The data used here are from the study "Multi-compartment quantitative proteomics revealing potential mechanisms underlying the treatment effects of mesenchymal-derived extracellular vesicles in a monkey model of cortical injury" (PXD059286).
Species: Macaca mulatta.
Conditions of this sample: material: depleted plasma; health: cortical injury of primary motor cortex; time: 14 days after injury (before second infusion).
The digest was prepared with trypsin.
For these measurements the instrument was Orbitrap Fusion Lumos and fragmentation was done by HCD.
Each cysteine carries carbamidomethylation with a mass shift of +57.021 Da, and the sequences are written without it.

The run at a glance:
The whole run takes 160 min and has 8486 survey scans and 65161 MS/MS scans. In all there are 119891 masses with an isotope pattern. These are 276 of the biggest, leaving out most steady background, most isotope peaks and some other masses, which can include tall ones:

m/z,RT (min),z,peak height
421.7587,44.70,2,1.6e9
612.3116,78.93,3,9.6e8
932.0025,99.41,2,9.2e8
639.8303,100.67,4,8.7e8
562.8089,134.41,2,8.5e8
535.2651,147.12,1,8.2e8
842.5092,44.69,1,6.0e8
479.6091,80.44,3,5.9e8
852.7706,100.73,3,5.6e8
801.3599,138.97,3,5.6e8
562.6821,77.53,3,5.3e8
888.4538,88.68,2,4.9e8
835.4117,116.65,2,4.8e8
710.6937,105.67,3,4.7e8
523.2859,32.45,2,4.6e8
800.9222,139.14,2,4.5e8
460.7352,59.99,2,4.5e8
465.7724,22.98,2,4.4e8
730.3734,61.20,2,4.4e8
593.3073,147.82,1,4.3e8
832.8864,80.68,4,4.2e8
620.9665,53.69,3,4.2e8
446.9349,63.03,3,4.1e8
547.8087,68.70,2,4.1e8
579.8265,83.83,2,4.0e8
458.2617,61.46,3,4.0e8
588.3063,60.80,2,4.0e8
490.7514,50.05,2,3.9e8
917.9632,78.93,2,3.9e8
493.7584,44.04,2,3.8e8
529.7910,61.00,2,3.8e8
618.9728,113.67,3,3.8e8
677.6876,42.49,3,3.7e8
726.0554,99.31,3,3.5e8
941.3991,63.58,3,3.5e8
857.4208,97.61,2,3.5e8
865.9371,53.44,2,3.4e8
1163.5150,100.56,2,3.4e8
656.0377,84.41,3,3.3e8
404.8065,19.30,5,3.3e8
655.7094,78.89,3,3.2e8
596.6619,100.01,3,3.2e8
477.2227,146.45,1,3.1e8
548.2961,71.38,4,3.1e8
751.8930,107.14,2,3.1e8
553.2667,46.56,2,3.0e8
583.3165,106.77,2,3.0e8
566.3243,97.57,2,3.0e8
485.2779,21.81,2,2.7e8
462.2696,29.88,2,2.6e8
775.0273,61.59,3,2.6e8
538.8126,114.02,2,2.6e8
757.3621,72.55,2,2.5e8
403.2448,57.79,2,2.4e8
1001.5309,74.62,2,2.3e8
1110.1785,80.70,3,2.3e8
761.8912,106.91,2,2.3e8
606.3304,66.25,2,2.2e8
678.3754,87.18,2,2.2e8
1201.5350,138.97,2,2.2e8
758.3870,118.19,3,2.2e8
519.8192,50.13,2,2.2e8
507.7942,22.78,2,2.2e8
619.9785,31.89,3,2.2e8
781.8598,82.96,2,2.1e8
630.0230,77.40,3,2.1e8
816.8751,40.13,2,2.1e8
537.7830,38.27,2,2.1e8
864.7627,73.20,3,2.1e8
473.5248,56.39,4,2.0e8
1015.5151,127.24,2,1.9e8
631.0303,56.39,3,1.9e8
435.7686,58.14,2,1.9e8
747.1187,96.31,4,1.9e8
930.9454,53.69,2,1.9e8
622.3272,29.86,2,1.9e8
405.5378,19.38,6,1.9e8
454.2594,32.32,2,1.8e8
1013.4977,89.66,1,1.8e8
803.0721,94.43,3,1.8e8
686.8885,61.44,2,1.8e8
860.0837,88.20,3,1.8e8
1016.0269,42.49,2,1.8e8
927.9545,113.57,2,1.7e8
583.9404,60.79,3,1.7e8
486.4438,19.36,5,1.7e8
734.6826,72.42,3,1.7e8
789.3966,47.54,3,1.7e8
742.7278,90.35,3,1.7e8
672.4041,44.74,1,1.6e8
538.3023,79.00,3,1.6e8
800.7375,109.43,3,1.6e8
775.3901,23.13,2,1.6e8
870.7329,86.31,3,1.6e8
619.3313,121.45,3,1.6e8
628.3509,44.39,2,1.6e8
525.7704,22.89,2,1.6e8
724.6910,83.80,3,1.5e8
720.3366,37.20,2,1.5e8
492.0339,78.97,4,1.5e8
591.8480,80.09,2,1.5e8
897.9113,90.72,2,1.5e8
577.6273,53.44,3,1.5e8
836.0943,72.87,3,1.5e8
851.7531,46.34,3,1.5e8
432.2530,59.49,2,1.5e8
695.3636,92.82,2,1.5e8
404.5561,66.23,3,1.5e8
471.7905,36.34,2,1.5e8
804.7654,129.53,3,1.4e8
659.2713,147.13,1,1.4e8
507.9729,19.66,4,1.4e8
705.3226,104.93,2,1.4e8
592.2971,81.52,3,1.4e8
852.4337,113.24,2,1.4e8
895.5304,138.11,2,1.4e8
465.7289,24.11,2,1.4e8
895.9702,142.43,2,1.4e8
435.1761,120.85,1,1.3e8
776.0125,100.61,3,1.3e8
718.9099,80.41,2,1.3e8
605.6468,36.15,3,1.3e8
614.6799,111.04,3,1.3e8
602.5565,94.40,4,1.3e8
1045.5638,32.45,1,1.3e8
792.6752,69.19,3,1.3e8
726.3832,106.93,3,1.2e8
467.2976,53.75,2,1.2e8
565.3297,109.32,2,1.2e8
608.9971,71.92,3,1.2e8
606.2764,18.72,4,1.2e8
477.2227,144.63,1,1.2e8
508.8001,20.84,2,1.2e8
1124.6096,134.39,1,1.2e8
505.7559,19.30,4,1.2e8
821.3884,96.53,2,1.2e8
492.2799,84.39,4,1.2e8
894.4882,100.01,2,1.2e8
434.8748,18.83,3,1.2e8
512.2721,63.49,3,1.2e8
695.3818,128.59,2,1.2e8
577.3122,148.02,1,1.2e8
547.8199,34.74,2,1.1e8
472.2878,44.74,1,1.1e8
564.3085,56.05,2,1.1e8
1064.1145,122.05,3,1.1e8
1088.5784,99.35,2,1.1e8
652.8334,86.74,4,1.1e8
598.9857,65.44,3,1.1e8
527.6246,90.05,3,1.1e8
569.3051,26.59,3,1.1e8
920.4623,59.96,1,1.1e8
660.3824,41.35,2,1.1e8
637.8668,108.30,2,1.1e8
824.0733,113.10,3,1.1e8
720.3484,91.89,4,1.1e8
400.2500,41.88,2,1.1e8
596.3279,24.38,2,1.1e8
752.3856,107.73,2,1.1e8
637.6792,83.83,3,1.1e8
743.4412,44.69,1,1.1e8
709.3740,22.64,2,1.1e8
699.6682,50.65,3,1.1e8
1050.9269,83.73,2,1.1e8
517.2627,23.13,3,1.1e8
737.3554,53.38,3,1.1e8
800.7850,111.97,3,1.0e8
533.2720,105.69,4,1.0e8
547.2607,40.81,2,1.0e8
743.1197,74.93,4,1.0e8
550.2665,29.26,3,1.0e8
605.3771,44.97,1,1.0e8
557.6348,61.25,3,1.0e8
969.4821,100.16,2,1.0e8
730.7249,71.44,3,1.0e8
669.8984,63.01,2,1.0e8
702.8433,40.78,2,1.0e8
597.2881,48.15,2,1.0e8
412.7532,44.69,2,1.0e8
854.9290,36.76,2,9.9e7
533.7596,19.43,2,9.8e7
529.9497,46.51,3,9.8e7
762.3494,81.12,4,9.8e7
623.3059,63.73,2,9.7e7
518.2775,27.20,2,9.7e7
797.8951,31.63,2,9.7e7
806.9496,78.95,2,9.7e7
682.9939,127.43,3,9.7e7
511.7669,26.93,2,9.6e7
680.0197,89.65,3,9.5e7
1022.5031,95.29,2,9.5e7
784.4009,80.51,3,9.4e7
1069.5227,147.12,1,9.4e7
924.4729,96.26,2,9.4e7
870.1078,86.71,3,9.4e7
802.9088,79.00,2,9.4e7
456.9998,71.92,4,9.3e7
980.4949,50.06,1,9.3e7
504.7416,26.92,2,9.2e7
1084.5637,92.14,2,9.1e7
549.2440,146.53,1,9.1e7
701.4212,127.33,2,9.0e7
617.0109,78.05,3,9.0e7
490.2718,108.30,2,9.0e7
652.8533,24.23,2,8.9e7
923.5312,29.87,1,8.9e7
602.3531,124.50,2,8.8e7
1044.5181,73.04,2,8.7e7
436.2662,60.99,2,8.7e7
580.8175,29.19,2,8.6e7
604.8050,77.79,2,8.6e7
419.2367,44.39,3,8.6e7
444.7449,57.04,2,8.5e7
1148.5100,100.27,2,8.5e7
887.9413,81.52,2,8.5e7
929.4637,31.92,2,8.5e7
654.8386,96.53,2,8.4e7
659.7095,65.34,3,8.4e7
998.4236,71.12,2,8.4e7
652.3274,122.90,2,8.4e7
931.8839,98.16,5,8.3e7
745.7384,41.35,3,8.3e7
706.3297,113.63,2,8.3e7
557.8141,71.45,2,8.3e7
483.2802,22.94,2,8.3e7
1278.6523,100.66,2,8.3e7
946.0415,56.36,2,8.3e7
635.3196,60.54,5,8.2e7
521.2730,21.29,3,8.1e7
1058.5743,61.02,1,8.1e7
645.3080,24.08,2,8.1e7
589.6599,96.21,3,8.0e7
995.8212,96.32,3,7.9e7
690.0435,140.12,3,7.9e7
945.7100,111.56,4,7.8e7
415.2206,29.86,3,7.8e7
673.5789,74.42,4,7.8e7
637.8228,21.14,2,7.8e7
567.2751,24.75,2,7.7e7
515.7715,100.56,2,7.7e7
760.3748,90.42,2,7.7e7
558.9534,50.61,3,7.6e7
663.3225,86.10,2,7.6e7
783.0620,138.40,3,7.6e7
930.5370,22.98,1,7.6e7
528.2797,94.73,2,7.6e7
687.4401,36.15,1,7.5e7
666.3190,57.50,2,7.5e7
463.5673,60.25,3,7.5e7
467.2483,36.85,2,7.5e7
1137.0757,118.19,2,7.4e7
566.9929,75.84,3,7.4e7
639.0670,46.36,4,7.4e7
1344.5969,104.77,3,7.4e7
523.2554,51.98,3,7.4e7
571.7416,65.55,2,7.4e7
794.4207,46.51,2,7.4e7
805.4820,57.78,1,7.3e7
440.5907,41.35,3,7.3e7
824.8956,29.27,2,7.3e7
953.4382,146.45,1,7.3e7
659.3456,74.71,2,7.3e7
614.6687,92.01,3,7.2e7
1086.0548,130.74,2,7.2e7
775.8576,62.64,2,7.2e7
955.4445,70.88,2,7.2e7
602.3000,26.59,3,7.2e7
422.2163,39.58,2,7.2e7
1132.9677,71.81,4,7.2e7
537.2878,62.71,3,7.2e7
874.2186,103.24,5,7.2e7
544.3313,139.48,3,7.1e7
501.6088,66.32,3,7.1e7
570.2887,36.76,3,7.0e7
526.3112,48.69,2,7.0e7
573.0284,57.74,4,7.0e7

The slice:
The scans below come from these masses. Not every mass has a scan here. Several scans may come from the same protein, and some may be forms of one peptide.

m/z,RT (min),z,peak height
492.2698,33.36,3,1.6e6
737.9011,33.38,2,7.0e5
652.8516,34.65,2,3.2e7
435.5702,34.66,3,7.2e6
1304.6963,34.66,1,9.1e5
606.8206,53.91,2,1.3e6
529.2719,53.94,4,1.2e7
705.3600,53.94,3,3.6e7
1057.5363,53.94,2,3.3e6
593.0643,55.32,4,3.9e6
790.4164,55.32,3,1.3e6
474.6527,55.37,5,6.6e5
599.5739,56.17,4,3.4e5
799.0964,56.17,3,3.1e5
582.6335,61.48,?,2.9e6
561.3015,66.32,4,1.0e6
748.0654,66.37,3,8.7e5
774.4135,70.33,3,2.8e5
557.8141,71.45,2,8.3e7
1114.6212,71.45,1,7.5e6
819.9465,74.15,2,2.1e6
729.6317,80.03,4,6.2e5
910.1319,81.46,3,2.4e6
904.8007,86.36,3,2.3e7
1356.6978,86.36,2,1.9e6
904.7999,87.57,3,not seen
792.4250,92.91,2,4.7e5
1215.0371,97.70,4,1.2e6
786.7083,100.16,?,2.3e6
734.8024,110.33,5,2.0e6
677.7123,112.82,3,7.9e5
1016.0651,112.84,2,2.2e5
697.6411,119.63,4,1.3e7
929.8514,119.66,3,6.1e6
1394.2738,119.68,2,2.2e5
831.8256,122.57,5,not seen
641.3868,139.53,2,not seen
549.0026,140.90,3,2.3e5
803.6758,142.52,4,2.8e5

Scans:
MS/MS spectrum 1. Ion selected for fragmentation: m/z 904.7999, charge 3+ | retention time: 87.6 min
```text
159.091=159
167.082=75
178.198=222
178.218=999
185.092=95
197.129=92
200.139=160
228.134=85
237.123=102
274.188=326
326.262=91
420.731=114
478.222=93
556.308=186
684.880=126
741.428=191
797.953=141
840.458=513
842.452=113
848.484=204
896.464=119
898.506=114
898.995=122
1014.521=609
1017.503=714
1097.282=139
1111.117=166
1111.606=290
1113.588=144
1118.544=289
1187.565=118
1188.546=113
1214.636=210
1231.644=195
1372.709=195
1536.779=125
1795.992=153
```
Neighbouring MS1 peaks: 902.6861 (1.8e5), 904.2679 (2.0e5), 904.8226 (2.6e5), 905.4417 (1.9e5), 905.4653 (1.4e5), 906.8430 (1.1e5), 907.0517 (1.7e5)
Leading candidate: EMSGSPASGIPVKVSATVSSPGSVPEVR
Conf.: 90%
Runners-up: none
Protein: Complement C4-B preproprotein (C4B, H9YW54)
Fragment annotation: 274.188 is y(2), 420.731 is y(8)^2+, 840.458 is y(8), 898.506 is y(18)^2+, 1014.521 is y(10), 1111.117 is y(23)^2+, 1113.588 is y(11), 1214.636 is y(12), 1372.709 is y(14), 1795.992 is y(18)

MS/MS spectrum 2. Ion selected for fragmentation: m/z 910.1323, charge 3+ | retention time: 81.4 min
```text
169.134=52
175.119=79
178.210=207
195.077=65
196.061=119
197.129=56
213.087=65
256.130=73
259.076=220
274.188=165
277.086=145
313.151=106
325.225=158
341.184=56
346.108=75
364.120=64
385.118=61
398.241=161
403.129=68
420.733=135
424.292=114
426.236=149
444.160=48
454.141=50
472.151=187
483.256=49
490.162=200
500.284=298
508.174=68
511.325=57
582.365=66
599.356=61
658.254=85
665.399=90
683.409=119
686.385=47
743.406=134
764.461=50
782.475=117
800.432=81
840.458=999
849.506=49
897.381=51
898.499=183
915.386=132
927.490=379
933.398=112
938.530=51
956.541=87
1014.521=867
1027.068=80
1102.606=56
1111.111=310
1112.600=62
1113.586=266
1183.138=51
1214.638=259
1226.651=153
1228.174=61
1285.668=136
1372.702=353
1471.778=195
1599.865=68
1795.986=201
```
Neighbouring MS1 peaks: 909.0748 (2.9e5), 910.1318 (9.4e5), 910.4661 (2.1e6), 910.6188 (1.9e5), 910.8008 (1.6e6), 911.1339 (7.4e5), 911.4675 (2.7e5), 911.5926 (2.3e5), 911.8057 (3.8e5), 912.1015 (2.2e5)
Compared with scan 1, this peptide measures about 16.00 Da heavier. Shared peaks include that scan's y(8)^2+, y(10), y(11), y(12), y(14), y(18), y(18)^2+ and y(23)^2+.
Leading candidate: EM[Oxidation]SGSPASGIPVKVSATVSSPGSVPEVR
Conf.: 99%
Runners-up: none
Protein: Complement C4-B preproprotein (C4B, H9YW54)
Fragment annotation: 169.134 is internal PV-CO, 175.119 is y(1), 197.129 is internal PV, 213.087 is b(2)-CH4SO, 256.130 is internal SPA, 259.076 is b(2)-H2O, 274.188 is y(2), 277.086 is b(2), 313.151 is internal GSPA, 325.225 is internal PVK, 341.184 is internal PGSV, 346.108 is b(3)-H2O, 364.120 is b(3), 403.129 is b(4)-H2O, 420.733 is y(8)^2+, 424.292 is internal PVKV, 426.236 is internal PASGI, 483.256 is y(4)-NH3, 490.162 is b(5)-H2O, 500.284 is y(4), 508.174 is b(5), 511.325 is internal PVKVS, 582.365 is internal PVKVSA, 599.356 is y(5), 658.254 is b(7)-H2O, 686.385 is y(6), 743.406 is y(7), 800.432 is y(16)^2+, 840.458 is y(8), 898.499 is y(18)^2+, 915.386 is b(10)-H2O, 927.490 is y(9), 933.398 is b(10), 1014.521 is y(10), 1027.068 is y(21)^2+, 1102.606 is y(23)-NH3^2+, 1111.111 is y(23)^2+, 1113.586 is y(11), 1183.138 is y(25)^2+, 1214.638 is y(12), 1226.651 is y(26)^2+, 1285.668 is y(13), 1372.702 is y(14), 1471.778 is y(15), 1599.865 is y(16), 1795.986 is y(18)

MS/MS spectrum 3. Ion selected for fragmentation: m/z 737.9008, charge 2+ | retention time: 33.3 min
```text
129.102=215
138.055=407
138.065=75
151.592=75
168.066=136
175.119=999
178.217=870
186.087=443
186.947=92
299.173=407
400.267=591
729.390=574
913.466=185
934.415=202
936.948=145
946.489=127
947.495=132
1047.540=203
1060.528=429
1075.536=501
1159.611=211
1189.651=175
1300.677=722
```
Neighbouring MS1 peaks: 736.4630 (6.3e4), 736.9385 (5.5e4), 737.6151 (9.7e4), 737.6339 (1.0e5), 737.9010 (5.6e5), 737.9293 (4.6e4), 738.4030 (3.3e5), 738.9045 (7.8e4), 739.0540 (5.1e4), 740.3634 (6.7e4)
Leading candidate: GQIVFMNREPKR
Conf.: 90%
Runners-up: none
Protein: Complement C4-B preproprotein (C4B, H9YW54)
Fragment annotation: 175.119 is y(1), 186.087 is b(2), 299.173 is b(3), 400.267 is y(3), 729.390 is precursor-NH3^2+, 913.466 is y(7)-NH3, 946.489 is b(8), 947.495 is b(8) isotope, 1047.540 is a(9), 1060.528 is y(8)-NH3, 1075.536 is b(9), 1159.611 is y(9)-NH3, 1300.677 is b(11)

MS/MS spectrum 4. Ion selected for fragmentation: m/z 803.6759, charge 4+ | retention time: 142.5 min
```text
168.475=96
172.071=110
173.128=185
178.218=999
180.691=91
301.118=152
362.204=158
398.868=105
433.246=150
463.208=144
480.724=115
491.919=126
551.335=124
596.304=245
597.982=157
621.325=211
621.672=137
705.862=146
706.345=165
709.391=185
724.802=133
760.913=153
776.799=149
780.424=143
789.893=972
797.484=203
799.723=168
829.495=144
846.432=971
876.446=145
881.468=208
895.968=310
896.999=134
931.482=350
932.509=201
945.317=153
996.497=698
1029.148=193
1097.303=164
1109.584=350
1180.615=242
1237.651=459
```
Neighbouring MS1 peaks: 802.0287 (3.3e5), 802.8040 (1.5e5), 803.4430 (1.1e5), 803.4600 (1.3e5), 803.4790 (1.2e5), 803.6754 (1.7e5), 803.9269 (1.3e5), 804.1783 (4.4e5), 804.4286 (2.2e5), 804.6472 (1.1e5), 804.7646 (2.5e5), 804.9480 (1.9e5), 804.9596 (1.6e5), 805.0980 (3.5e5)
Leading candidate: NGESVKLHLETDSPALVALGALDTALYAAGSK
Conf.: 99%
Runners-up: none
Protein: Complement C4-B preproprotein (C4B, H9YW54)
Fragment annotation: 172.071 is b(2), 301.118 is b(3), 362.204 is y(4), 433.246 is y(5), 596.304 is y(6), 621.325 is b(18)^3+, 709.391 is y(7), 760.913 is y(16)^2+, 780.424 is y(8), 789.893 is b(15)^2+, 846.432 is b(16)^2+, 881.468 is y(9), 895.968 is b(17)^2+, 931.482 is b(18)^2+, 996.497 is y(10), 1109.584 is y(11), 1180.615 is y(12), 1237.651 is y(13)

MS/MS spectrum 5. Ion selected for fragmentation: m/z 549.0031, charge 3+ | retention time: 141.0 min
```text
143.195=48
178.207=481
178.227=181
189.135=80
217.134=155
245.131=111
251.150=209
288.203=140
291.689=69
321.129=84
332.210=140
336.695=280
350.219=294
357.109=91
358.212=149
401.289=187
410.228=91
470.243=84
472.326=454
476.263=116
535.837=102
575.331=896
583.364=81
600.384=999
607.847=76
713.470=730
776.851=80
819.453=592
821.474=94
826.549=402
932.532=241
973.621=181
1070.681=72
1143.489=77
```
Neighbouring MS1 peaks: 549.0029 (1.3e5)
Leading candidate: HLVPGAPFLLQALVR[Methyl]
Conf.: 90%
Runners-up: none
Protein: Complement C4-B preproprotein (C4B, H9YW54)
Fragment annotation: 189.135 is y(1), 217.134 is internal PF-CO, 245.131 is internal PF, 251.150 is b(2), 288.203 is y(2), 332.210 is b(3)-H2O, 336.695 is b(7)^2+, 350.219 is b(3), 358.212 is internal PFL, 401.289 is y(3), 410.228 is b(8)^2+, 470.243 is internal PGAPF, 472.326 is y(4), 535.837 is y(9)^2+, 575.331 is b(6), 583.364 is y(5)-NH3, 600.384 is y(5), 713.470 is y(6), 819.453 is b(8), 826.549 is y(7), 932.532 is b(9), 973.621 is y(8), 1070.681 is y(9)

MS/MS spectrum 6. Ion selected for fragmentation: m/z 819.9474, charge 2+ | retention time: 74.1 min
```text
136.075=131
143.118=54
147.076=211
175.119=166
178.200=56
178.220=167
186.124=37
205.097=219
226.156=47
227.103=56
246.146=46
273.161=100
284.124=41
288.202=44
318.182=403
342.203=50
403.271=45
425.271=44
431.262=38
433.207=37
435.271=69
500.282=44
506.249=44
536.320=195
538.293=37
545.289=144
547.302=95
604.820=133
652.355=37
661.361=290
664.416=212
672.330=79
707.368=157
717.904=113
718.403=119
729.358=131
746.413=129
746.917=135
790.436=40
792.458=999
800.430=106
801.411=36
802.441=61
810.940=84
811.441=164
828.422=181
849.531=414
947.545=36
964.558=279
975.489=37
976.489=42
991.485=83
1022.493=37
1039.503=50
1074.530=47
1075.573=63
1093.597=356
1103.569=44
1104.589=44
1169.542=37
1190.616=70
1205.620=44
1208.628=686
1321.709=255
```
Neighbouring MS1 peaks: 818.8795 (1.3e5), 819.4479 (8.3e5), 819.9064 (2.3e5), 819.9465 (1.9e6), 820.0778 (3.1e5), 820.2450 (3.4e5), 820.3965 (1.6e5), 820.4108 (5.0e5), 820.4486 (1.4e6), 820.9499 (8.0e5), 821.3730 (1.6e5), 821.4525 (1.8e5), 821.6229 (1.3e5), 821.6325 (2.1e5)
Leading candidate: FGLLDEDGKKTFLR
Conf.: 99%
Runners-up: none
Protein: Complement C4-B preproprotein (C4B, H9YW54)
Fragment annotation: 175.119 is y(1), 186.124 is internal GK, 205.097 is b(2), 288.202 is y(2), 318.182 is b(3), 342.203 is internal LLD, 403.271 is a(4), 425.271 is y(7)^2+, 431.262 is b(4), 435.271 is y(3), 536.320 is y(4), 538.293 is y(9)-H2O^2+, 547.302 is y(9)^2+, 604.820 is y(10)^2+, 652.355 is y(11)-H2O^2+, 661.361 is y(11)^2+, 664.416 is y(5), 717.904 is y(12)^2+, 718.403 is y(12)^2+ isotope, 746.413 is y(13)^2+, 746.917 is y(13)^2+ isotope, 810.940 is precursor-H2O^2+, 811.441 is precursor-NH3^2+, 849.531 is y(7), 964.558 is y(8), 975.489 is b(9), 976.489 is b(9) isotope, 1075.573 is a(10), 1093.597 is y(9), 1103.569 is b(10), 1190.616 is y(10)-H2O, 1208.628 is y(10), 1321.709 is y(11)

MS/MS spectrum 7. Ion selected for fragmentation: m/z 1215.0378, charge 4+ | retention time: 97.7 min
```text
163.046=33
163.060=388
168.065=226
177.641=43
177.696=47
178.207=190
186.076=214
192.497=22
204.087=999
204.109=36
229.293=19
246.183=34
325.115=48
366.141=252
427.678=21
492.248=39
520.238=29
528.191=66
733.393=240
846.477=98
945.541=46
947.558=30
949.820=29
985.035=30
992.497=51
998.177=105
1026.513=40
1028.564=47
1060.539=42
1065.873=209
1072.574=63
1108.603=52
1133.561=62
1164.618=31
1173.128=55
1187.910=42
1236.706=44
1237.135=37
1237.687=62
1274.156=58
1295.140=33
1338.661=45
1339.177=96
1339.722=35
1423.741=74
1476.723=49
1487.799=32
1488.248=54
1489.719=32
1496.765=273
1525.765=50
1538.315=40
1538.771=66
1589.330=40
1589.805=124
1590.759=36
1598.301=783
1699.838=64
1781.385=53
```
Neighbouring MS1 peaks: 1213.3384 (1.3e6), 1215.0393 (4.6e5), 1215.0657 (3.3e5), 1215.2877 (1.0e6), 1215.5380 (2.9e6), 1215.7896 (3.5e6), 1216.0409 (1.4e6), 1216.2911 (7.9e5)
Leading candidate: FSDGLESN[Glycan:HexNAc2Hex9]SSTQFEVKKYVLPNFEVK
Conf.: 90%
Runners-up: none
Protein: Complement C4-B preproprotein (C4B, H9YW54)
Fragment annotation: 168.065 is HexNAc-2H2O oxonium, 186.076 is HexNAc-H2O oxonium, 204.087 is HexNAc oxonium, 246.183 is y(2), 366.141 is HexHexNAc oxonium, 492.248 is a(5), 520.238 is b(5), 528.191 is Hex2HexNAc oxonium, 733.393 is y(6), 846.477 is y(7), 945.541 is y(8), 985.035 is y(16)^2+, 998.177 is Y0^3+, 1028.564 is y(17)^2+, 1065.873 is Y1^3+, 1108.603 is y(9), 1133.561 is Y2^3+, 1236.706 is y(10), 1237.135 is y(21)^2+, 1496.765 is Y0^2+, 1598.301 is Y1^2+, 1699.838 is Y2^2+

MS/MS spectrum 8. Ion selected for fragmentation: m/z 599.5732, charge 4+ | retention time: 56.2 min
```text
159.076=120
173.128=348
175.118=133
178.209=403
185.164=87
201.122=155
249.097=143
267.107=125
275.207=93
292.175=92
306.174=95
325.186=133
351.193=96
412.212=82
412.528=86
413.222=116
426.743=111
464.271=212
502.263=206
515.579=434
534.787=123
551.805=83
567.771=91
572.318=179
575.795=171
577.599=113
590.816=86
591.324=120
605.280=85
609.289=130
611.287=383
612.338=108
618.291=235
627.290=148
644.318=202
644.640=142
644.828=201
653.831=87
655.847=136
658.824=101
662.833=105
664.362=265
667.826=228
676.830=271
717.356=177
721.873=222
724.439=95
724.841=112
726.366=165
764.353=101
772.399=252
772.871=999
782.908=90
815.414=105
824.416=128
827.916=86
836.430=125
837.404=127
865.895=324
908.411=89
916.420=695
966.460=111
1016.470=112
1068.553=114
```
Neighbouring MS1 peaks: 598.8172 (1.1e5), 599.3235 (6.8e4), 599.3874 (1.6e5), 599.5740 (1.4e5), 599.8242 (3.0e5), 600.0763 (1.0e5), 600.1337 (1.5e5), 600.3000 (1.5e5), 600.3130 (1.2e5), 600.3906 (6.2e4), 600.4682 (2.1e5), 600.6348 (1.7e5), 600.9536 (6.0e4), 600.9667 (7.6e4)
Leading candidate: RGHLFLQTDQPIYNPGQRVR
Conf.: 90%
Runners-up: none
Protein: Complement C4-B preproprotein (C4B, H9YW54)
Fragment annotation: 175.118 is y(1), 306.174 is b(5)^2+, 426.743 is b(7)^2+, 464.271 is b(4), 534.787 is b(9)^2+, 551.805 is y(9)^2+, 655.847 is y(11)-NH3^2+, 664.362 is y(11)^2+, 721.873 is y(12)^2+, 772.399 is y(13)^2+, 827.916 is y(14)-NH3^2+, 836.430 is y(14)^2+, 1068.553 is b(9)

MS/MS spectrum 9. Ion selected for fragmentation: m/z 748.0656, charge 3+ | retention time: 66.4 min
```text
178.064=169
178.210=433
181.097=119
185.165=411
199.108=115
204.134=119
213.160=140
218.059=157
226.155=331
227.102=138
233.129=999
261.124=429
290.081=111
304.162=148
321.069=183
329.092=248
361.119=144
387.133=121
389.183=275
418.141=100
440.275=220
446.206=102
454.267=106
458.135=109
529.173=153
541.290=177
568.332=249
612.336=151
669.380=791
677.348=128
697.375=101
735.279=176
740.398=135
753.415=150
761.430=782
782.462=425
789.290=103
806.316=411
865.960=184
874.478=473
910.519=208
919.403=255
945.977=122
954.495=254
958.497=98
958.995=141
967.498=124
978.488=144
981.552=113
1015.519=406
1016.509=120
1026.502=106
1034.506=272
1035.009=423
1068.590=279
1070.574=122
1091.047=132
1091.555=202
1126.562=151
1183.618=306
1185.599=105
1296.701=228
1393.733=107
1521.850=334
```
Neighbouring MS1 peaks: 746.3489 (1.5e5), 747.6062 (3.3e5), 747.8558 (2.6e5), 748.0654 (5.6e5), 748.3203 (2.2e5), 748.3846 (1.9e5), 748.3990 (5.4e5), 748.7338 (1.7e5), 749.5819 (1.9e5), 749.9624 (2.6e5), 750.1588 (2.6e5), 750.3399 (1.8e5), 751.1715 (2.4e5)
Leading candidate: LVNGQSHISLSKAEFQDALGK
Conf.: 90%
Runners-up: none
Protein: Complement C4-B preproprotein (C4B, H9YW54)
Fragment annotation: 185.165 is a(2), 204.134 is y(2), 213.160 is b(2), 677.348 is y(19)^3+, 697.375 is y(13)^2+, 865.960 is y(16)^2+, 958.497 is y(18)^2+, 958.995 is y(18)^2+ isotope, 978.488 is y(9), 1015.519 is y(19)^2+, 1393.733 is y(13)

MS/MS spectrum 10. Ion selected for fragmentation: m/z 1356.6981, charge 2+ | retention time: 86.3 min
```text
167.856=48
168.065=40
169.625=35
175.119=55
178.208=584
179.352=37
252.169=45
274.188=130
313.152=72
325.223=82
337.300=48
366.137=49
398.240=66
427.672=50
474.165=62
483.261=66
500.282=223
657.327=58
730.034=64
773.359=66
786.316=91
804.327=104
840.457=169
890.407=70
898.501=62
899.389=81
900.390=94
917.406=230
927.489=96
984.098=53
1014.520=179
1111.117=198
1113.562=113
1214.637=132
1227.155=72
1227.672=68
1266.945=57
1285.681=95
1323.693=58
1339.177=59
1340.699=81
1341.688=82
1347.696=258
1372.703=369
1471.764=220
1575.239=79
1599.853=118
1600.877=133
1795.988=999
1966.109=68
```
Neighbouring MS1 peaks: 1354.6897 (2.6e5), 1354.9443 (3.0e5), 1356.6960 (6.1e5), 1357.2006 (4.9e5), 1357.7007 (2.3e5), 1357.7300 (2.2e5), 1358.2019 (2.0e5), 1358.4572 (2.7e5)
The same neutral mass as scan 1, at another charge. Shared peaks include that scan's y(2), y(8), y(10), y(12), y(14), y(18), y(18)^2+ and y(23)^2+.
Leading candidate: EMSGSPASGIPVKVSATVSSPGSVPEVR
Conf.: 99%
Runners-up: none
Protein: Complement C4-B preproprotein (C4B, H9YW54)
Fragment annotation: 175.119 is y(1), 274.188 is y(2), 313.152 is internal GSPA, 325.223 is internal PVK, 474.165 is b(5)-H2O, 483.261 is y(4)-NH3, 500.282 is y(4), 786.316 is b(9)-H2O, 804.327 is b(9), 840.457 is y(8), 898.501 is y(18)^2+, 899.389 is b(10)-H2O, 917.406 is b(10), 927.489 is y(9), 1014.520 is y(10), 1111.117 is y(23)^2+, 1214.637 is y(12), 1285.681 is y(13), 1340.699 is b(14), 1347.696 is precursor-H2O^2+, 1372.703 is y(14), 1471.764 is y(15), 1599.853 is y(16), 1795.988 is y(18), 1966.109 is y(20)

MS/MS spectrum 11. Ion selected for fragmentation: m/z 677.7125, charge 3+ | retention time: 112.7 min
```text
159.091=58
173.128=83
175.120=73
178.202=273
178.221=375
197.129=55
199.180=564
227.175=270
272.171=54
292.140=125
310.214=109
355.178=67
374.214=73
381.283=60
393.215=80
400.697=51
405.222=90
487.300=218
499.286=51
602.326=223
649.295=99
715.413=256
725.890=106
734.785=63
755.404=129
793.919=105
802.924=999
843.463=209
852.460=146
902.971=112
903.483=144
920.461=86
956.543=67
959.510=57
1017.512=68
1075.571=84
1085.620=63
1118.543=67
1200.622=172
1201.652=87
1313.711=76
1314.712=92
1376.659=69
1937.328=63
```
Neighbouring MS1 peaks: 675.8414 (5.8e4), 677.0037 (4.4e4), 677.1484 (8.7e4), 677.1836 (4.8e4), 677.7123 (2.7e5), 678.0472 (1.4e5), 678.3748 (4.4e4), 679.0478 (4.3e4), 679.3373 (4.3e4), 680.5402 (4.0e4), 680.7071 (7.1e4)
Leading candidate: ILTVPGHLDEIQLDIQAR
Conf.: 99%
Runners-up: none
Protein: Complement C4-B preproprotein (C4B, H9YW54)
Fragment annotation: 175.120 is y(1), 197.129 is internal VP, 199.180 is a(2), 227.175 is b(2), 292.140 is internal PGH, 310.214 is b(3)-H2O, 374.214 is y(3), 405.222 is internal PGHL, 487.300 is y(4), 602.326 is y(5), 649.295 is internal PGHLDE, 715.413 is y(6), 725.890 is y(12)^2+, 793.919 is y(14)-H2O^2+, 802.924 is y(14)^2+, 843.463 is y(7), 852.460 is y(15)^2+, 902.971 is y(16)^2+, 956.543 is y(8), 959.510 is y(17)^2+, 1075.571 is b(10), 1200.622 is y(10), 1313.711 is y(11), 1314.712 is y(11) isotope

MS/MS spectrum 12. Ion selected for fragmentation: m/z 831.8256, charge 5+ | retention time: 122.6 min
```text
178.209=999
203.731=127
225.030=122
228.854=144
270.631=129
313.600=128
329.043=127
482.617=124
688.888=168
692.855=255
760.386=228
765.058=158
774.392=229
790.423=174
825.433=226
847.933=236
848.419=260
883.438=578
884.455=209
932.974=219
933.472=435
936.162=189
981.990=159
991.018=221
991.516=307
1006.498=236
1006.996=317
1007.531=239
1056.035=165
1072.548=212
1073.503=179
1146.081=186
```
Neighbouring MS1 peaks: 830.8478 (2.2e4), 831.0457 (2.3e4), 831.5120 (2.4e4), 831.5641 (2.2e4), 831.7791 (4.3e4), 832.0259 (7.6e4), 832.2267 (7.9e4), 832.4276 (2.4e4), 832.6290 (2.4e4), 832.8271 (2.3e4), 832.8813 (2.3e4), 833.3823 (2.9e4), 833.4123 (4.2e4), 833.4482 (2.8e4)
Leading candidate: RTVTSVSVFVDHHLAPSFYFVAFYYHGDRPVANSLR
Conf.: 60%
Runners-up: none of these (prob. 40%)
Protein: Complement C4-B preproprotein (C4B, H9YW54), if the peptide is right
Fragment annotation: 692.855 is y(12)^2+, 774.392 is y(13)^2+, 825.433 is b(15)^2+, 847.933 is y(14)^2+, 883.438 is y(15)^2+, 932.974 is y(16)^2+, 933.472 is y(16)^2+ isotope, 991.018 is b(18)^2+, 991.516 is b(18)^2+ isotope, 1006.498 is y(17)^2+, 1006.996 is y(17)^2+ isotope, 1072.548 is b(19)^2+, 1146.081 is b(20)^2+

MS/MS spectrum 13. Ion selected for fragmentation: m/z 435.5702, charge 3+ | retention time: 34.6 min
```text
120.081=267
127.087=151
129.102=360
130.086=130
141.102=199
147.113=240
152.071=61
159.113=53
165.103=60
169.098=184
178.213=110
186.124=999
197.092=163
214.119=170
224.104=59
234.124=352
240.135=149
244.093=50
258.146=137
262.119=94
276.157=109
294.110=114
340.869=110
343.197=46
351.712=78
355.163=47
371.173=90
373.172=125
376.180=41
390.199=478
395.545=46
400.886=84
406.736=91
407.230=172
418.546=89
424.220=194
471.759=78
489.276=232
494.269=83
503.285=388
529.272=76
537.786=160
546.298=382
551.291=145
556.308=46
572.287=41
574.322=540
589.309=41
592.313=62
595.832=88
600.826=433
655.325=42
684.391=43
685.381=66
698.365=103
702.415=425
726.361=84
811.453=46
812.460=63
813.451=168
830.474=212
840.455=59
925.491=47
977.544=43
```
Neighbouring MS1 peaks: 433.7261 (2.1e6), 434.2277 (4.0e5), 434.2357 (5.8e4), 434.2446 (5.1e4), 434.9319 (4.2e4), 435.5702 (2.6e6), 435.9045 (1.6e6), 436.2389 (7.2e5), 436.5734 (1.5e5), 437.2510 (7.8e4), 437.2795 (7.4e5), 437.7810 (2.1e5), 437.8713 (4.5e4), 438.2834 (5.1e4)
Leading candidate: NVNFQKAINEK
Conf.: 99%
Runners-up: none
Protein: Complement C4-B preproprotein (C4B, H9YW54)
Fragment annotation: 120.081 is F immonium, 129.102 is y(1)-H2O, 130.086 is y(1)-NH3, 147.113 is y(1), 186.124 is a(2), 197.092 is b(2)-NH3, 214.119 is b(2), 234.124 is internal NF-CO, 244.093 is internal NE, 258.146 is y(2)-H2O, 262.119 is internal NF, 276.157 is y(2), 343.197 is y(6)-NH3^2+, 351.712 is y(6)^2+, 373.172 is y(3)-NH3, 390.199 is y(3), 406.736 is y(7)-H2O^2+, 407.230 is y(7)-NH3^2+, 489.276 is y(8)^2+, 503.285 is y(4), 537.786 is y(9)-NH3^2+, 546.298 is y(9)^2+, 556.308 is y(5)-H2O, 574.322 is y(5), 595.832 is y(10)^2+, 702.415 is y(6), 812.460 is y(7)-H2O, 813.451 is y(7)-NH3, 830.474 is y(7), 977.544 is y(8)

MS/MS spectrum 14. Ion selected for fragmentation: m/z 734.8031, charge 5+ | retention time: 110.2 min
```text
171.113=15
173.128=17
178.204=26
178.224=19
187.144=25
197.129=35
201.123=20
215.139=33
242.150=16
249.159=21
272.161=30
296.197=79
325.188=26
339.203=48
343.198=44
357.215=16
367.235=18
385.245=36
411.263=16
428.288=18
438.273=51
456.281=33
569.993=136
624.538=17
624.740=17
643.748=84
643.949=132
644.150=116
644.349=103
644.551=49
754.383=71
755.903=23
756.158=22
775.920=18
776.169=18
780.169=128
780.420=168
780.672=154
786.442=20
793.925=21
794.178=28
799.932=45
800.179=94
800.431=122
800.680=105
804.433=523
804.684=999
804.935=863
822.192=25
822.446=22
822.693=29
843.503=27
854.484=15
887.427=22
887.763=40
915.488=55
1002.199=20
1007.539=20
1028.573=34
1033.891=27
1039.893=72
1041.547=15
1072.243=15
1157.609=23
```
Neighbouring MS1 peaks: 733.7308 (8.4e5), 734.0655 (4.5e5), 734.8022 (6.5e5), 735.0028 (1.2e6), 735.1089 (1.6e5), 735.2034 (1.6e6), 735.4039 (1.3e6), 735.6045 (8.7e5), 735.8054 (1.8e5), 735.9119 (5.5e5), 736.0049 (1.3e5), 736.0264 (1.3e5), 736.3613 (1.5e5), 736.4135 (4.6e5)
Leading candidate: LTVAAPPSGGPGFLSIERPDSRPPRVGDTLNLNLR
Conf.: 60%
Runners-up: none of these (prob. 40%)
Protein: Complement C4-B preproprotein (C4B, H9YW54), if the peptide is right
Fragment annotation: 187.144 is a(2), 197.129 is b(2)-H2O, 215.139 is b(2), 296.197 is b(3)-H2O, 367.235 is b(4)-H2O, 385.245 is b(4), 428.288 is a(5), 438.273 is b(5)-H2O, 456.281 is b(5), 569.993 is y(15)^3+, 843.503 is y(7), 854.484 is y(15)^2+, 1007.539 is y(28)^3+, 1039.893 is y(29)^3+, 1072.243 is y(30)^3+

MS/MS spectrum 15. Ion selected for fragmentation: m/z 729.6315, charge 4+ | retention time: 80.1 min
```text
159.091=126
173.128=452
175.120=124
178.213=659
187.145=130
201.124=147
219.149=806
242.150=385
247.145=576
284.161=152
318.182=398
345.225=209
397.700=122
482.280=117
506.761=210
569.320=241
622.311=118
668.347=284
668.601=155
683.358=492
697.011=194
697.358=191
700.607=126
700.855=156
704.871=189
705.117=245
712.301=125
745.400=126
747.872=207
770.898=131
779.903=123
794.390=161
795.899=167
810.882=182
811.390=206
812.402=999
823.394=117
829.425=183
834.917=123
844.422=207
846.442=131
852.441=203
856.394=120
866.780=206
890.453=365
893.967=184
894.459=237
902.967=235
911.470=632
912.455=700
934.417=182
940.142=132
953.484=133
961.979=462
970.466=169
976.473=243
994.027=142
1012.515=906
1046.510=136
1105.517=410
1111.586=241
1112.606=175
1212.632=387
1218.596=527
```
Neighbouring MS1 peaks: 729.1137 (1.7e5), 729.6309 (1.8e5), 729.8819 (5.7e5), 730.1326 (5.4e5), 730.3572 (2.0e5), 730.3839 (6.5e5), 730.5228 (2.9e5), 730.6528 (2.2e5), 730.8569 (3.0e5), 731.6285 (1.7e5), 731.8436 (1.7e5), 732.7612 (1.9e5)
Leading candidate: VFALDQKMRPSTDTITVTVENSHGLR
Conf.: 99%
Runners-up: none
Protein: Complement C4-B preproprotein (C4B, H9YW54)
Fragment annotation: 173.128 is internal TV-CO, 175.120 is y(1), 201.124 is internal TV, 219.149 is a(2), 247.145 is b(2), 318.182 is b(3), 345.225 is y(3), 397.700 is y(7)-H2O^2+, 482.280 is y(4), 506.761 is y(9)^2+, 569.320 is y(5), 683.358 is y(6), 704.871 is y(13)-H2O^2+, 794.390 is y(7)-H2O, 795.899 is b(14)^2+, 812.402 is y(7), 852.441 is b(15)^2+, 866.780 is y(23)^3+, 890.453 is y(24)^3+, 893.967 is b(16)-H2O^2+, 902.967 is b(16)^2+, 911.470 is y(8), 994.027 is b(18)-H2O^2+, 1012.515 is y(9), 1111.586 is y(10), 1212.632 is y(11)

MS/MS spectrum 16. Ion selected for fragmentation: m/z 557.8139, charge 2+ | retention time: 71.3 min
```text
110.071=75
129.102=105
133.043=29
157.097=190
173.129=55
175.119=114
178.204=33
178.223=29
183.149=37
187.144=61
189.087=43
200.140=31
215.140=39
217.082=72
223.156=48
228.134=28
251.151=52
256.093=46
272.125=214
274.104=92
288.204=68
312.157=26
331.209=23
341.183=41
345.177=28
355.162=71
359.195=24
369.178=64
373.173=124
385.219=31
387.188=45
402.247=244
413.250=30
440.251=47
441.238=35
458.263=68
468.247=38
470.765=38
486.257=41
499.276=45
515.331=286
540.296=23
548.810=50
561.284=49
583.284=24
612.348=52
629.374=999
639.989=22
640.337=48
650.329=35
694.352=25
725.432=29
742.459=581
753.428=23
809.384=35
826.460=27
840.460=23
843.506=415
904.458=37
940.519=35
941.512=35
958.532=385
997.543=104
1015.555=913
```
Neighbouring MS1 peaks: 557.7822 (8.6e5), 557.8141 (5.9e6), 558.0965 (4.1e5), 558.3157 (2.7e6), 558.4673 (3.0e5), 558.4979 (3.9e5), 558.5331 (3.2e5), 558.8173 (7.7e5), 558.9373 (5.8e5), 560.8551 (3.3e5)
Leading candidate: VGDTLNLNLR
Conf.: 99%
Runners-up: none
Protein: Complement C4-B preproprotein (C4B, H9YW54)
Fragment annotation: 129.102 is a(2), 157.097 is b(2), 175.119 is y(1), 187.144 is internal TL-CO, 189.087 is internal DT-CO, 200.140 is internal LN-CO, 215.140 is internal TL, 217.082 is internal DT, 228.134 is internal LN, 256.093 is internal GDT-H2O, 272.125 is b(3), 274.104 is internal GDT, 288.204 is y(2), 345.177 is a(4), 355.162 is b(4)-H2O, 373.173 is b(4), 385.219 is y(3)-NH3, 387.188 is internal GDTL, 402.247 is y(3), 413.250 is y(7)-H2O^2+, 458.263 is a(5), 468.247 is b(5)-H2O, 470.765 is y(8)-H2O^2+, 486.257 is b(5), 499.276 is y(9)-H2O^2+, 515.331 is y(4), 548.810 is precursor-H2O^2+, 612.348 is y(5)-NH3, 629.374 is y(5), 725.432 is y(6)-NH3, 742.459 is y(6), 843.506 is y(7), 940.519 is b(9), 941.512 is y(8)-NH3, 958.532 is y(8), 997.543 is y(9)-H2O, 1015.555 is y(9)

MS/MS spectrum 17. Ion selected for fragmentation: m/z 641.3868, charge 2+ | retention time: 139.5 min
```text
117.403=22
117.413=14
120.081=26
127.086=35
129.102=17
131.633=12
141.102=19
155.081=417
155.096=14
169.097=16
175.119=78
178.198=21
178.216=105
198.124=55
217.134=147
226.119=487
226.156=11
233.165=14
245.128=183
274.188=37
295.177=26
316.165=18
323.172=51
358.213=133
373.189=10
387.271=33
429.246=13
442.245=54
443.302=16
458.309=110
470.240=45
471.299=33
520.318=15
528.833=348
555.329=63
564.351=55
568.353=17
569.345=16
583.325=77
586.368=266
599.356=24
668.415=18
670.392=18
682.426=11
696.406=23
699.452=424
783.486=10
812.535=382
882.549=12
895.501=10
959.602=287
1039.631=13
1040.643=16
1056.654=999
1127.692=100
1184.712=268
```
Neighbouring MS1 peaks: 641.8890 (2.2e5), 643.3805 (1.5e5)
Leading candidate: PGAPFLLQALVR
Conf.: 99%
Runners-up: none
Protein: Complement C4-B preproprotein (C4B, H9YW54)
Fragment annotation: 120.081 is F immonium, 127.086 is a(2), 141.102 is internal AP-CO, 155.081 is b(2), 169.097 is internal AP, 175.119 is y(1), 198.124 is a(3), 217.134 is internal PF-CO, 226.119 is b(3), 245.128 is internal PF, 274.188 is y(2), 295.177 is a(4), 316.165 is internal APF, 323.172 is b(4), 358.213 is internal PFL, 373.189 is internal GAPF, 387.271 is y(3), 429.246 is internal APFL, 442.245 is a(5), 458.309 is y(4), 470.240 is b(5), 471.299 is internal PFLL, 520.318 is y(9)-NH3^2+, 528.833 is y(9)^2+, 555.329 is a(6), 564.351 is y(10)^2+, 569.345 is y(5)-NH3, 583.325 is b(6), 586.368 is y(5), 599.356 is internal PFLLQ, 668.415 is a(7), 670.392 is internal PFLLQA, 682.426 is y(6)-NH3, 696.406 is b(7), 699.452 is y(6), 812.535 is y(7), 895.501 is b(9), 959.602 is y(8), 1039.631 is y(9)-NH3, 1040.643 is y(9)-NH3 isotope, 1056.654 is y(9), 1127.692 is y(10), 1184.712 is y(11)

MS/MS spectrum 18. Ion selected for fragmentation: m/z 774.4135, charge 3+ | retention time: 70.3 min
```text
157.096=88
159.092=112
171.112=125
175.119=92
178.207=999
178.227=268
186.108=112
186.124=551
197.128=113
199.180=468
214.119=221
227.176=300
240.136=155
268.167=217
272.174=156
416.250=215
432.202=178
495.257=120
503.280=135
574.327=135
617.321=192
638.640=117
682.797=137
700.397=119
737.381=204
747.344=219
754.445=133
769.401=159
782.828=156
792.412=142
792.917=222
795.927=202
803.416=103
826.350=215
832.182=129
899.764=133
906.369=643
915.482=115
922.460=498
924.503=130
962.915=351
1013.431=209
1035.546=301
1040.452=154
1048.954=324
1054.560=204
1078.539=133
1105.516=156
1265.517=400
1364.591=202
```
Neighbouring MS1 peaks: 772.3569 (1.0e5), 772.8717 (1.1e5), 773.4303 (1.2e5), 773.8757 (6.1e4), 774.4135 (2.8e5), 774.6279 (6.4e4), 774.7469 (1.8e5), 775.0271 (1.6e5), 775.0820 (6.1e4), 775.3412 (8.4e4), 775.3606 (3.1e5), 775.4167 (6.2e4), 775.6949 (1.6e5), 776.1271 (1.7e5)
Leading candidate: NVNFQKAINEKLGQYASPTAK
Conf.: 90%
Runners-up: none
Protein: Complement C4-B preproprotein (C4B, H9YW54)
Fragment annotation: 186.124 is a(2), 214.119 is b(2), 416.250 is y(4), 503.280 is y(5), 574.327 is y(6), 700.397 is b(12)^2+, 737.381 is y(7), 792.917 is b(14)^2+, 795.927 is y(15)^2+, 915.482 is y(17)-NH3^2+, 922.460 is y(9), 1035.546 is y(10), 1054.560 is y(19)^2+
Probable second peptide in the scan: LLATLCSAEVCQCAEGKCPR (3+), giving 175.119 is y(1), 227.176 is b(2), 272.174 is y(2), 432.202 is y(3), 617.321 is y(5), 1265.517 is y(10), 1364.591 is y(11)

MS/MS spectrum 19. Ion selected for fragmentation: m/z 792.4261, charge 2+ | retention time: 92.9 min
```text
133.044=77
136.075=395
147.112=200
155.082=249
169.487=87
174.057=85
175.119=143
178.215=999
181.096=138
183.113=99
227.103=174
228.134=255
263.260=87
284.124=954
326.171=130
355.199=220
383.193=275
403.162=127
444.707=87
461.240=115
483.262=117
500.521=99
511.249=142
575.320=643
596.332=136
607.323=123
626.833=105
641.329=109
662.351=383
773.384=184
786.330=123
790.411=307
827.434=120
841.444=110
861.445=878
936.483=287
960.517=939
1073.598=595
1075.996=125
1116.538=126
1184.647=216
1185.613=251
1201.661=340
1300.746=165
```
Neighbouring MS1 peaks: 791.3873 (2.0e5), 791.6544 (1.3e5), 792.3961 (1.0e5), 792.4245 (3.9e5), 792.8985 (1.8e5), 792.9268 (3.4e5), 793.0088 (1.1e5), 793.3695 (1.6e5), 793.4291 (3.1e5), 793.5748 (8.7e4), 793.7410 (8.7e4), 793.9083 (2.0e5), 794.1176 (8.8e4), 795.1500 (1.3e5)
Leading candidate: GPEVQLVAQSPW[Dioxidation]LK
Conf.: 85%
Runners-up: none of these (prob. 15%)
Protein: Complement C4-B preproprotein (C4B, H9YW54)
Fragment annotation: 147.112 is y(1), 155.082 is b(2), 227.103 is internal PE, 228.134 is internal VQ, 284.124 is b(3), 326.171 is internal PEV, 355.199 is a(4), 383.193 is b(4), 403.162 is internal SPW[Dioxidation], 461.240 is y(3)-NH3, 511.249 is b(5), 575.320 is y(4), 662.351 is y(5), 773.384 is y(6)-NH3, 790.411 is y(6), 861.445 is y(7), 960.517 is y(8), 1073.598 is y(9), 1201.661 is y(10)

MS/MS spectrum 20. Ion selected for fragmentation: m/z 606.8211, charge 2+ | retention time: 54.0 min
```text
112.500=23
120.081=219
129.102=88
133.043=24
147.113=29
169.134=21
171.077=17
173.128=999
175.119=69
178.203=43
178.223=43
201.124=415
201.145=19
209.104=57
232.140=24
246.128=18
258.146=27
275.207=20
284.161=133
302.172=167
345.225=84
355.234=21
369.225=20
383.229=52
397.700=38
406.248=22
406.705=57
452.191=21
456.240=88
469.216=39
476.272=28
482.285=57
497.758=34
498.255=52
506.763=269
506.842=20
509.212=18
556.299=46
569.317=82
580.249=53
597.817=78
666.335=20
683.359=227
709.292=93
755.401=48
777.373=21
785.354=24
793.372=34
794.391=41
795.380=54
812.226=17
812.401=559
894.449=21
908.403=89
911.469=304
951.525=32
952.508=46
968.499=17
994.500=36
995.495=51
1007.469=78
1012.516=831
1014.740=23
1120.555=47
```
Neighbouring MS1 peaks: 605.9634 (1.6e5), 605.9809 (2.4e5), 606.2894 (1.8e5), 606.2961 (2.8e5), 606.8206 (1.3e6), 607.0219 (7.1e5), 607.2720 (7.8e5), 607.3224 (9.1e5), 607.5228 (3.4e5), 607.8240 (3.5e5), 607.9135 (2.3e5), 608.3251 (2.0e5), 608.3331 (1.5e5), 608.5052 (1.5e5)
Compared with scan 15, the neutral mass is about 1702.87 Da lighter. Recurring here: scan 15's y(3), y(4), y(5), y(6), y(7), y(8), y(9) and y(9)^2+.
Leading candidate: TVTVENSHGLR
Conf.: 99%
Runners-up: none
Protein: Complement C4-B preproprotein (C4B, H9YW54)
Fragment annotation: 173.128 is a(2), 175.119 is y(1), 201.124 is b(2), 284.161 is b(3)-H2O, 302.172 is b(3), 345.225 is y(3), 383.229 is b(4)-H2O, 397.700 is y(7)-H2O^2+, 406.705 is y(7)^2+, 456.240 is y(8)^2+, 482.285 is y(4), 497.758 is y(9)-H2O^2+, 498.255 is y(9)-NH3^2+, 506.763 is y(9)^2+, 556.299 is y(10)^2+, 569.317 is y(5), 597.817 is precursor-H2O^2+, 666.335 is y(6)-NH3, 683.359 is y(6), 794.391 is y(7)-H2O, 795.380 is y(7)-NH3, 812.401 is y(7), 894.449 is y(8)-NH3, 911.469 is y(8), 994.500 is y(9)-H2O, 995.495 is y(9)-NH3, 1012.516 is y(9)

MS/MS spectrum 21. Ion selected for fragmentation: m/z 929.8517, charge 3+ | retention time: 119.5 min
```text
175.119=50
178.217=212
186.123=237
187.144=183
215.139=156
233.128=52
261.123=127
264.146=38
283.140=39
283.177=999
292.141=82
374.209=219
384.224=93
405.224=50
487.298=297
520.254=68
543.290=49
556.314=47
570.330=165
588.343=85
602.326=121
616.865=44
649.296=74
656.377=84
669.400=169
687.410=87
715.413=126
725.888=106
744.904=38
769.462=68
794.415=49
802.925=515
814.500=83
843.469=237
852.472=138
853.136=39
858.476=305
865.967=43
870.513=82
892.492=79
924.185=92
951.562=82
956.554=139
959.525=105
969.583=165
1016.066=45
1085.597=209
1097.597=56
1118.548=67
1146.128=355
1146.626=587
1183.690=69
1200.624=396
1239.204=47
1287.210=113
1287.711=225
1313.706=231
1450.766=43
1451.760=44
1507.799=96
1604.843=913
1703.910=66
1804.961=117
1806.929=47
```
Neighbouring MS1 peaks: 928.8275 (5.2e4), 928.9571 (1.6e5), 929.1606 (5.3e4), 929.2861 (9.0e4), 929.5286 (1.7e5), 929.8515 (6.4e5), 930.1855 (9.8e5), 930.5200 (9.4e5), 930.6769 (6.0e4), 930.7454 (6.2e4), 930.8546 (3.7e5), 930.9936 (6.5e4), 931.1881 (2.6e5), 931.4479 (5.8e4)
Compared with scan 11, the neutral mass is about 756.42 Da heavier. Recurring here: that scan's y(6), y(7), y(8), y(10), y(11), y(12)^2+, y(14)^2+ and y(17)^2+.
Leading candidate: ITPGKPYILTVPGHLDEIQLDIQAR
Conf.: 99%
Runners-up: none
Protein: Complement C4-B preproprotein (C4B, H9YW54)
Fragment annotation: 175.119 is y(1), 186.123 is internal GK, 187.144 is a(2), 215.139 is b(2), 233.128 is internal PY-CO, 261.123 is internal PY, 283.177 is internal PGK, 292.141 is internal PGH, 374.209 is internal PYI, 384.224 is internal TPGK, 405.224 is internal PGHL, 487.298 is y(4), 520.254 is internal PGHLD, 543.290 is internal PGKPY, 588.343 is internal PYILT, 602.326 is y(5), 649.296 is internal PGHLDE, 656.377 is internal PGKPYI, 669.400 is b(13)^2+, 687.410 is internal PYILTV, 715.413 is y(6), 725.888 is y(12)^2+, 794.415 is y(14)-NH3^2+, 802.925 is y(14)^2+, 843.469 is y(7), 858.476 is y(23)^3+, 870.513 is b(8), 924.185 is precursor-NH3^3+, 956.554 is y(8), 959.525 is y(17)^2+, 1016.066 is y(18)^2+, 1085.597 is y(9), 1097.597 is y(19)^2+, 1146.128 is y(20)^2+, 1146.626 is y(20)^2+ isotope, 1200.624 is y(10), 1287.210 is y(23)^2+, 1287.711 is y(23)^2+ isotope, 1313.706 is y(11), 1450.766 is y(12), 1451.760 is y(12) isotope, 1507.799 is y(13), 1604.843 is y(14), 1703.910 is y(15), 1804.961 is y(16)

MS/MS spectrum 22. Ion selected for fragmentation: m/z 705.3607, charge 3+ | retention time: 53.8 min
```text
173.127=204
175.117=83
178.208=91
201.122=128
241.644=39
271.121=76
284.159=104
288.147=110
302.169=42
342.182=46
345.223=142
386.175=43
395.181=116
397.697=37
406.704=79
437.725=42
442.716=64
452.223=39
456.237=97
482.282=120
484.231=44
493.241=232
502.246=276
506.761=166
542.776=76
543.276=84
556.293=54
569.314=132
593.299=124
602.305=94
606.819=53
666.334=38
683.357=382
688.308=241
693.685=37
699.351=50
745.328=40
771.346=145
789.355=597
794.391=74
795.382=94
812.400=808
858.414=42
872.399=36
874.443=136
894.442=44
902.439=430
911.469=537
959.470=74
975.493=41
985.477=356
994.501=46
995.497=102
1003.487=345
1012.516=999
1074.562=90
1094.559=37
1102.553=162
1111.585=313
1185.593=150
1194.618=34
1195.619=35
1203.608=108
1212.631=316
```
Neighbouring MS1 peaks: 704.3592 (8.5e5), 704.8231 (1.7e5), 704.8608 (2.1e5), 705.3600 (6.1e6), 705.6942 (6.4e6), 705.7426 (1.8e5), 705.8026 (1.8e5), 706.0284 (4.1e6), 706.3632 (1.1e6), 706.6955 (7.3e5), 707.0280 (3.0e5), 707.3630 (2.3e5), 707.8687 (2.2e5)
Compared with scan 15, this peptide measures about 801.44 Da lighter. Recurring here: scan 15's y(5), y(6), y(7), y(8), y(9), y(9)^2+, y(10) and y(11). Moved by the same mass, divided by the ion's charge: that scan's b(14)^2+ to 395.181 (b(7)^2+ here), b(16)^2+ to 502.246 (b(9)^2+ here).
Leading candidate: MRPSTDTITVTVENSHGLR
Conf.: 99%
Runners-up: none
Protein: Complement C4-B preproprotein (C4B, H9YW54)
Fragment annotation: 173.127 is internal TV-CO, 175.117 is y(1), 201.122 is internal TV, 241.644 is y(4)^2+, 271.121 is b(2)-NH3, 284.159 is internal TVT-H2O, 288.147 is b(2), 302.169 is internal TVT, 342.182 is y(6)^2+, 345.223 is y(3), 386.175 is b(7)-H2O^2+, 395.181 is b(7)^2+, 397.697 is y(7)-H2O^2+, 406.704 is y(7)^2+, 442.716 is b(8)-H2O^2+, 456.237 is y(8)^2+, 482.282 is y(4), 493.241 is b(9)-H2O^2+, 502.246 is b(9)^2+, 506.761 is y(9)^2+, 542.776 is b(10)-H2O^2+, 543.276 is b(10)-H2O^2+ isotope, 556.293 is y(10)^2+, 569.314 is y(5), 593.299 is b(11)-H2O^2+, 602.305 is b(11)^2+, 606.819 is y(11)^2+, 666.334 is y(6)-NH3, 683.357 is y(6), 688.308 is b(6), 699.351 is precursor-H2O^3+, 771.346 is b(7)-H2O, 789.355 is b(7), 794.391 is y(7)-H2O, 812.400 is y(7), 874.443 is a(8), 894.442 is y(8)-NH3, 902.439 is b(8), 911.469 is y(8), 975.493 is a(9), 985.477 is b(9)-H2O, 994.501 is y(9)-H2O, 995.497 is y(9)-NH3, 1003.487 is b(9), 1012.516 is y(9), 1074.562 is a(10), 1094.559 is y(10)-NH3, 1102.553 is b(10), 1111.585 is y(10), 1185.593 is b(11)-H2O, 1194.618 is y(11)-H2O, 1195.619 is y(11)-H2O isotope, 1203.608 is b(11), 1212.631 is y(11)

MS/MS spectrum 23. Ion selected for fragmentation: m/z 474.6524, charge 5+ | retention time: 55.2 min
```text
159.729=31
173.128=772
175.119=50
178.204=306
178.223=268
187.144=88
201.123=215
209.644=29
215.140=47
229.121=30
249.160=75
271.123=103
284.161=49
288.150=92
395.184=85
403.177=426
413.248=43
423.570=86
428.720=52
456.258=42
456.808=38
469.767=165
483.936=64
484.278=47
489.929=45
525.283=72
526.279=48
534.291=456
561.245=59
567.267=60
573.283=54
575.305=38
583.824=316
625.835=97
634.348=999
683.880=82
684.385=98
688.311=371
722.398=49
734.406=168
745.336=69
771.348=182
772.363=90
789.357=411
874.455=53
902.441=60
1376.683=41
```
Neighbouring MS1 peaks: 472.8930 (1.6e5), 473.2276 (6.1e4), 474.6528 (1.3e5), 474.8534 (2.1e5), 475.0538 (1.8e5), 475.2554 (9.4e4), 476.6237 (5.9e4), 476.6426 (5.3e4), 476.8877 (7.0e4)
Against scan 22, the neutral mass is about 255.17 Da heavier. The peaks in common include that scan's b(2), b(6), b(7), b(7)^2+, b(8) and y(1). Moved by the same mass, divided by the ion's charge: that scan's y(6)^2+ to 469.767 (y(8)^2+ here), y(7)^2+ to 534.291 (y(9)^2+ here), y(8)^2+ to 583.824 (y(10)^2+ here), y(9)^2+ to 634.348 (y(11)^2+ here), y(10)^2+ to 683.880 (y(12)^2+ here).
Leading candidate: MRPSTDTITVTVENSHGLRVR
Conf.: 99%
Runners-up: none
Protein: Complement C4-B preproprotein (C4B, H9YW54)
Fragment annotation: 173.128 is internal TV-CO, 175.119 is y(1), 187.144 is internal TI-CO, 201.123 is internal TV, 215.140 is internal TI, 229.121 is internal VE, 271.123 is b(2)-NH3, 288.150 is b(2), 395.184 is b(7)^2+, 456.258 is y(12)^3+, 469.767 is y(8)^2+, 525.283 is y(9)-H2O^2+, 534.291 is y(9)^2+, 573.283 is b(5), 575.305 is y(10)-NH3^2+, 583.824 is y(10)^2+, 625.835 is y(11)-NH3^2+, 634.348 is y(11)^2+, 683.880 is y(12)^2+, 684.385 is y(12)^2+ isotope, 688.311 is b(6), 734.406 is y(13)^2+, 771.348 is b(7)-H2O, 789.357 is b(7), 902.441 is b(8)

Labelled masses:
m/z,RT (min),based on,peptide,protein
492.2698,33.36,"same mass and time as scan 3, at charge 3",GQIVFMNREPKR,C4B
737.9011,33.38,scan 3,GQIVFMNREPKR,C4B
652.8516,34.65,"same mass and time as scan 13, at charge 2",NVNFQKAINEK,C4B
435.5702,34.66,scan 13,NVNFQKAINEK,C4B
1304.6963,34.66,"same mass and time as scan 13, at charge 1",NVNFQKAINEK,C4B
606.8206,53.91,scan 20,TVTVENSHGLR,C4B
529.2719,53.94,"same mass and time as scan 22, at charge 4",MRPSTDTITVTVENSHGLR,C4B
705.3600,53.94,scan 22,MRPSTDTITVTVENSHGLR,C4B
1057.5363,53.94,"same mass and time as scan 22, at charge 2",MRPSTDTITVTVENSHGLR,C4B
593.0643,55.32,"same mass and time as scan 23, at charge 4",MRPSTDTITVTVENSHGLRVR,C4B
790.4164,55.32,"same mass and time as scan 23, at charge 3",MRPSTDTITVTVENSHGLRVR,C4B
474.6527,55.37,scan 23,MRPSTDTITVTVENSHGLRVR,C4B
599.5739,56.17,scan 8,RGHLFLQTDQPIYNPGQRVR,C4B
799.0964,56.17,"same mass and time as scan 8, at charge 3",RGHLFLQTDQPIYNPGQRVR,C4B
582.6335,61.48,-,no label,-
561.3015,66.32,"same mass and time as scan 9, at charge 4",LVNGQSHISLSKAEFQDALGK,C4B
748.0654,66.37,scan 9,LVNGQSHISLSKAEFQDALGK,C4B
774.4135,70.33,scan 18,NVNFQKAINEKLGQYASPTAK,C4B
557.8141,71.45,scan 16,VGDTLNLNLR,C4B
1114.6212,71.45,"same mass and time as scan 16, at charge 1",VGDTLNLNLR,C4B
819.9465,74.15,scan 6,FGLLDEDGKKTFLR,C4B
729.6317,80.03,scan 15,VFALDQKMRPSTDTITVTVENSHGLR,C4B
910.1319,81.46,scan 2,EM[Oxidation]SGSPASGIPVKVSATVSSPGSVPEVR,C4B
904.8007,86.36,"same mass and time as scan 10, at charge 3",EMSGSPASGIPVKVSATVSSPGSVPEVR,C4B
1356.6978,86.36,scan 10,EMSGSPASGIPVKVSATVSSPGSVPEVR,C4B
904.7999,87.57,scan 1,EMSGSPASGIPVKVSATVSSPGSVPEVR,C4B
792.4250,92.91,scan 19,GPEVQLVAQSPW[Dioxidation]LK,C4B
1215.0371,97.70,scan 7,FSDGLESN[Glycan:HexNAc2Hex9]SSTQFEVKKYVLPNFEVK,C4B
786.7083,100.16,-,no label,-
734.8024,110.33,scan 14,LTVAAPPSGGPGFLSIERPDSRPPRVGDTLNLNLR (uncertain),"C4B, if the peptide is right"
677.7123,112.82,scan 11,ILTVPGHLDEIQLDIQAR,C4B
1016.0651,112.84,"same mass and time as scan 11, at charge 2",ILTVPGHLDEIQLDIQAR,C4B
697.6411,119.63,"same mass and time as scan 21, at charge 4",ITPGKPYILTVPGHLDEIQLDIQAR,C4B
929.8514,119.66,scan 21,ITPGKPYILTVPGHLDEIQLDIQAR,C4B
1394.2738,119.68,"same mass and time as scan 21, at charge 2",ITPGKPYILTVPGHLDEIQLDIQAR,C4B
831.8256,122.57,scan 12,RTVTSVSVFVDHHLAPSFYFVAFYYHGDRPVANSLR (uncertain),"C4B, if the peptide is right"
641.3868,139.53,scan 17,PGAPFLLQALVR,C4B
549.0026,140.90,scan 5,HLVPGAPFLLQALVR[Methyl],C4B
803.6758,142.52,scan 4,NGESVKLHLETDSPALVALGALDTALYAAGSK,C4B

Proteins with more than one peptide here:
- Scans 1, 2, 3, 4, 5, 6, 7, 8, 9, 10, 11, 13, 15, 16, 17, 18, 19, 20, 21, 22 and 23: 19 peptides of Complement C4-B preproprotein (C4B, H9YW54). These scans cover residues 105-118, 138-157, 160-187, 219-269, 284-297, 305-325, 377-419, 485-494, 513-524, 583-614 and 680-700 of its 1744 residues. Scans 12 and 14 may belong here too.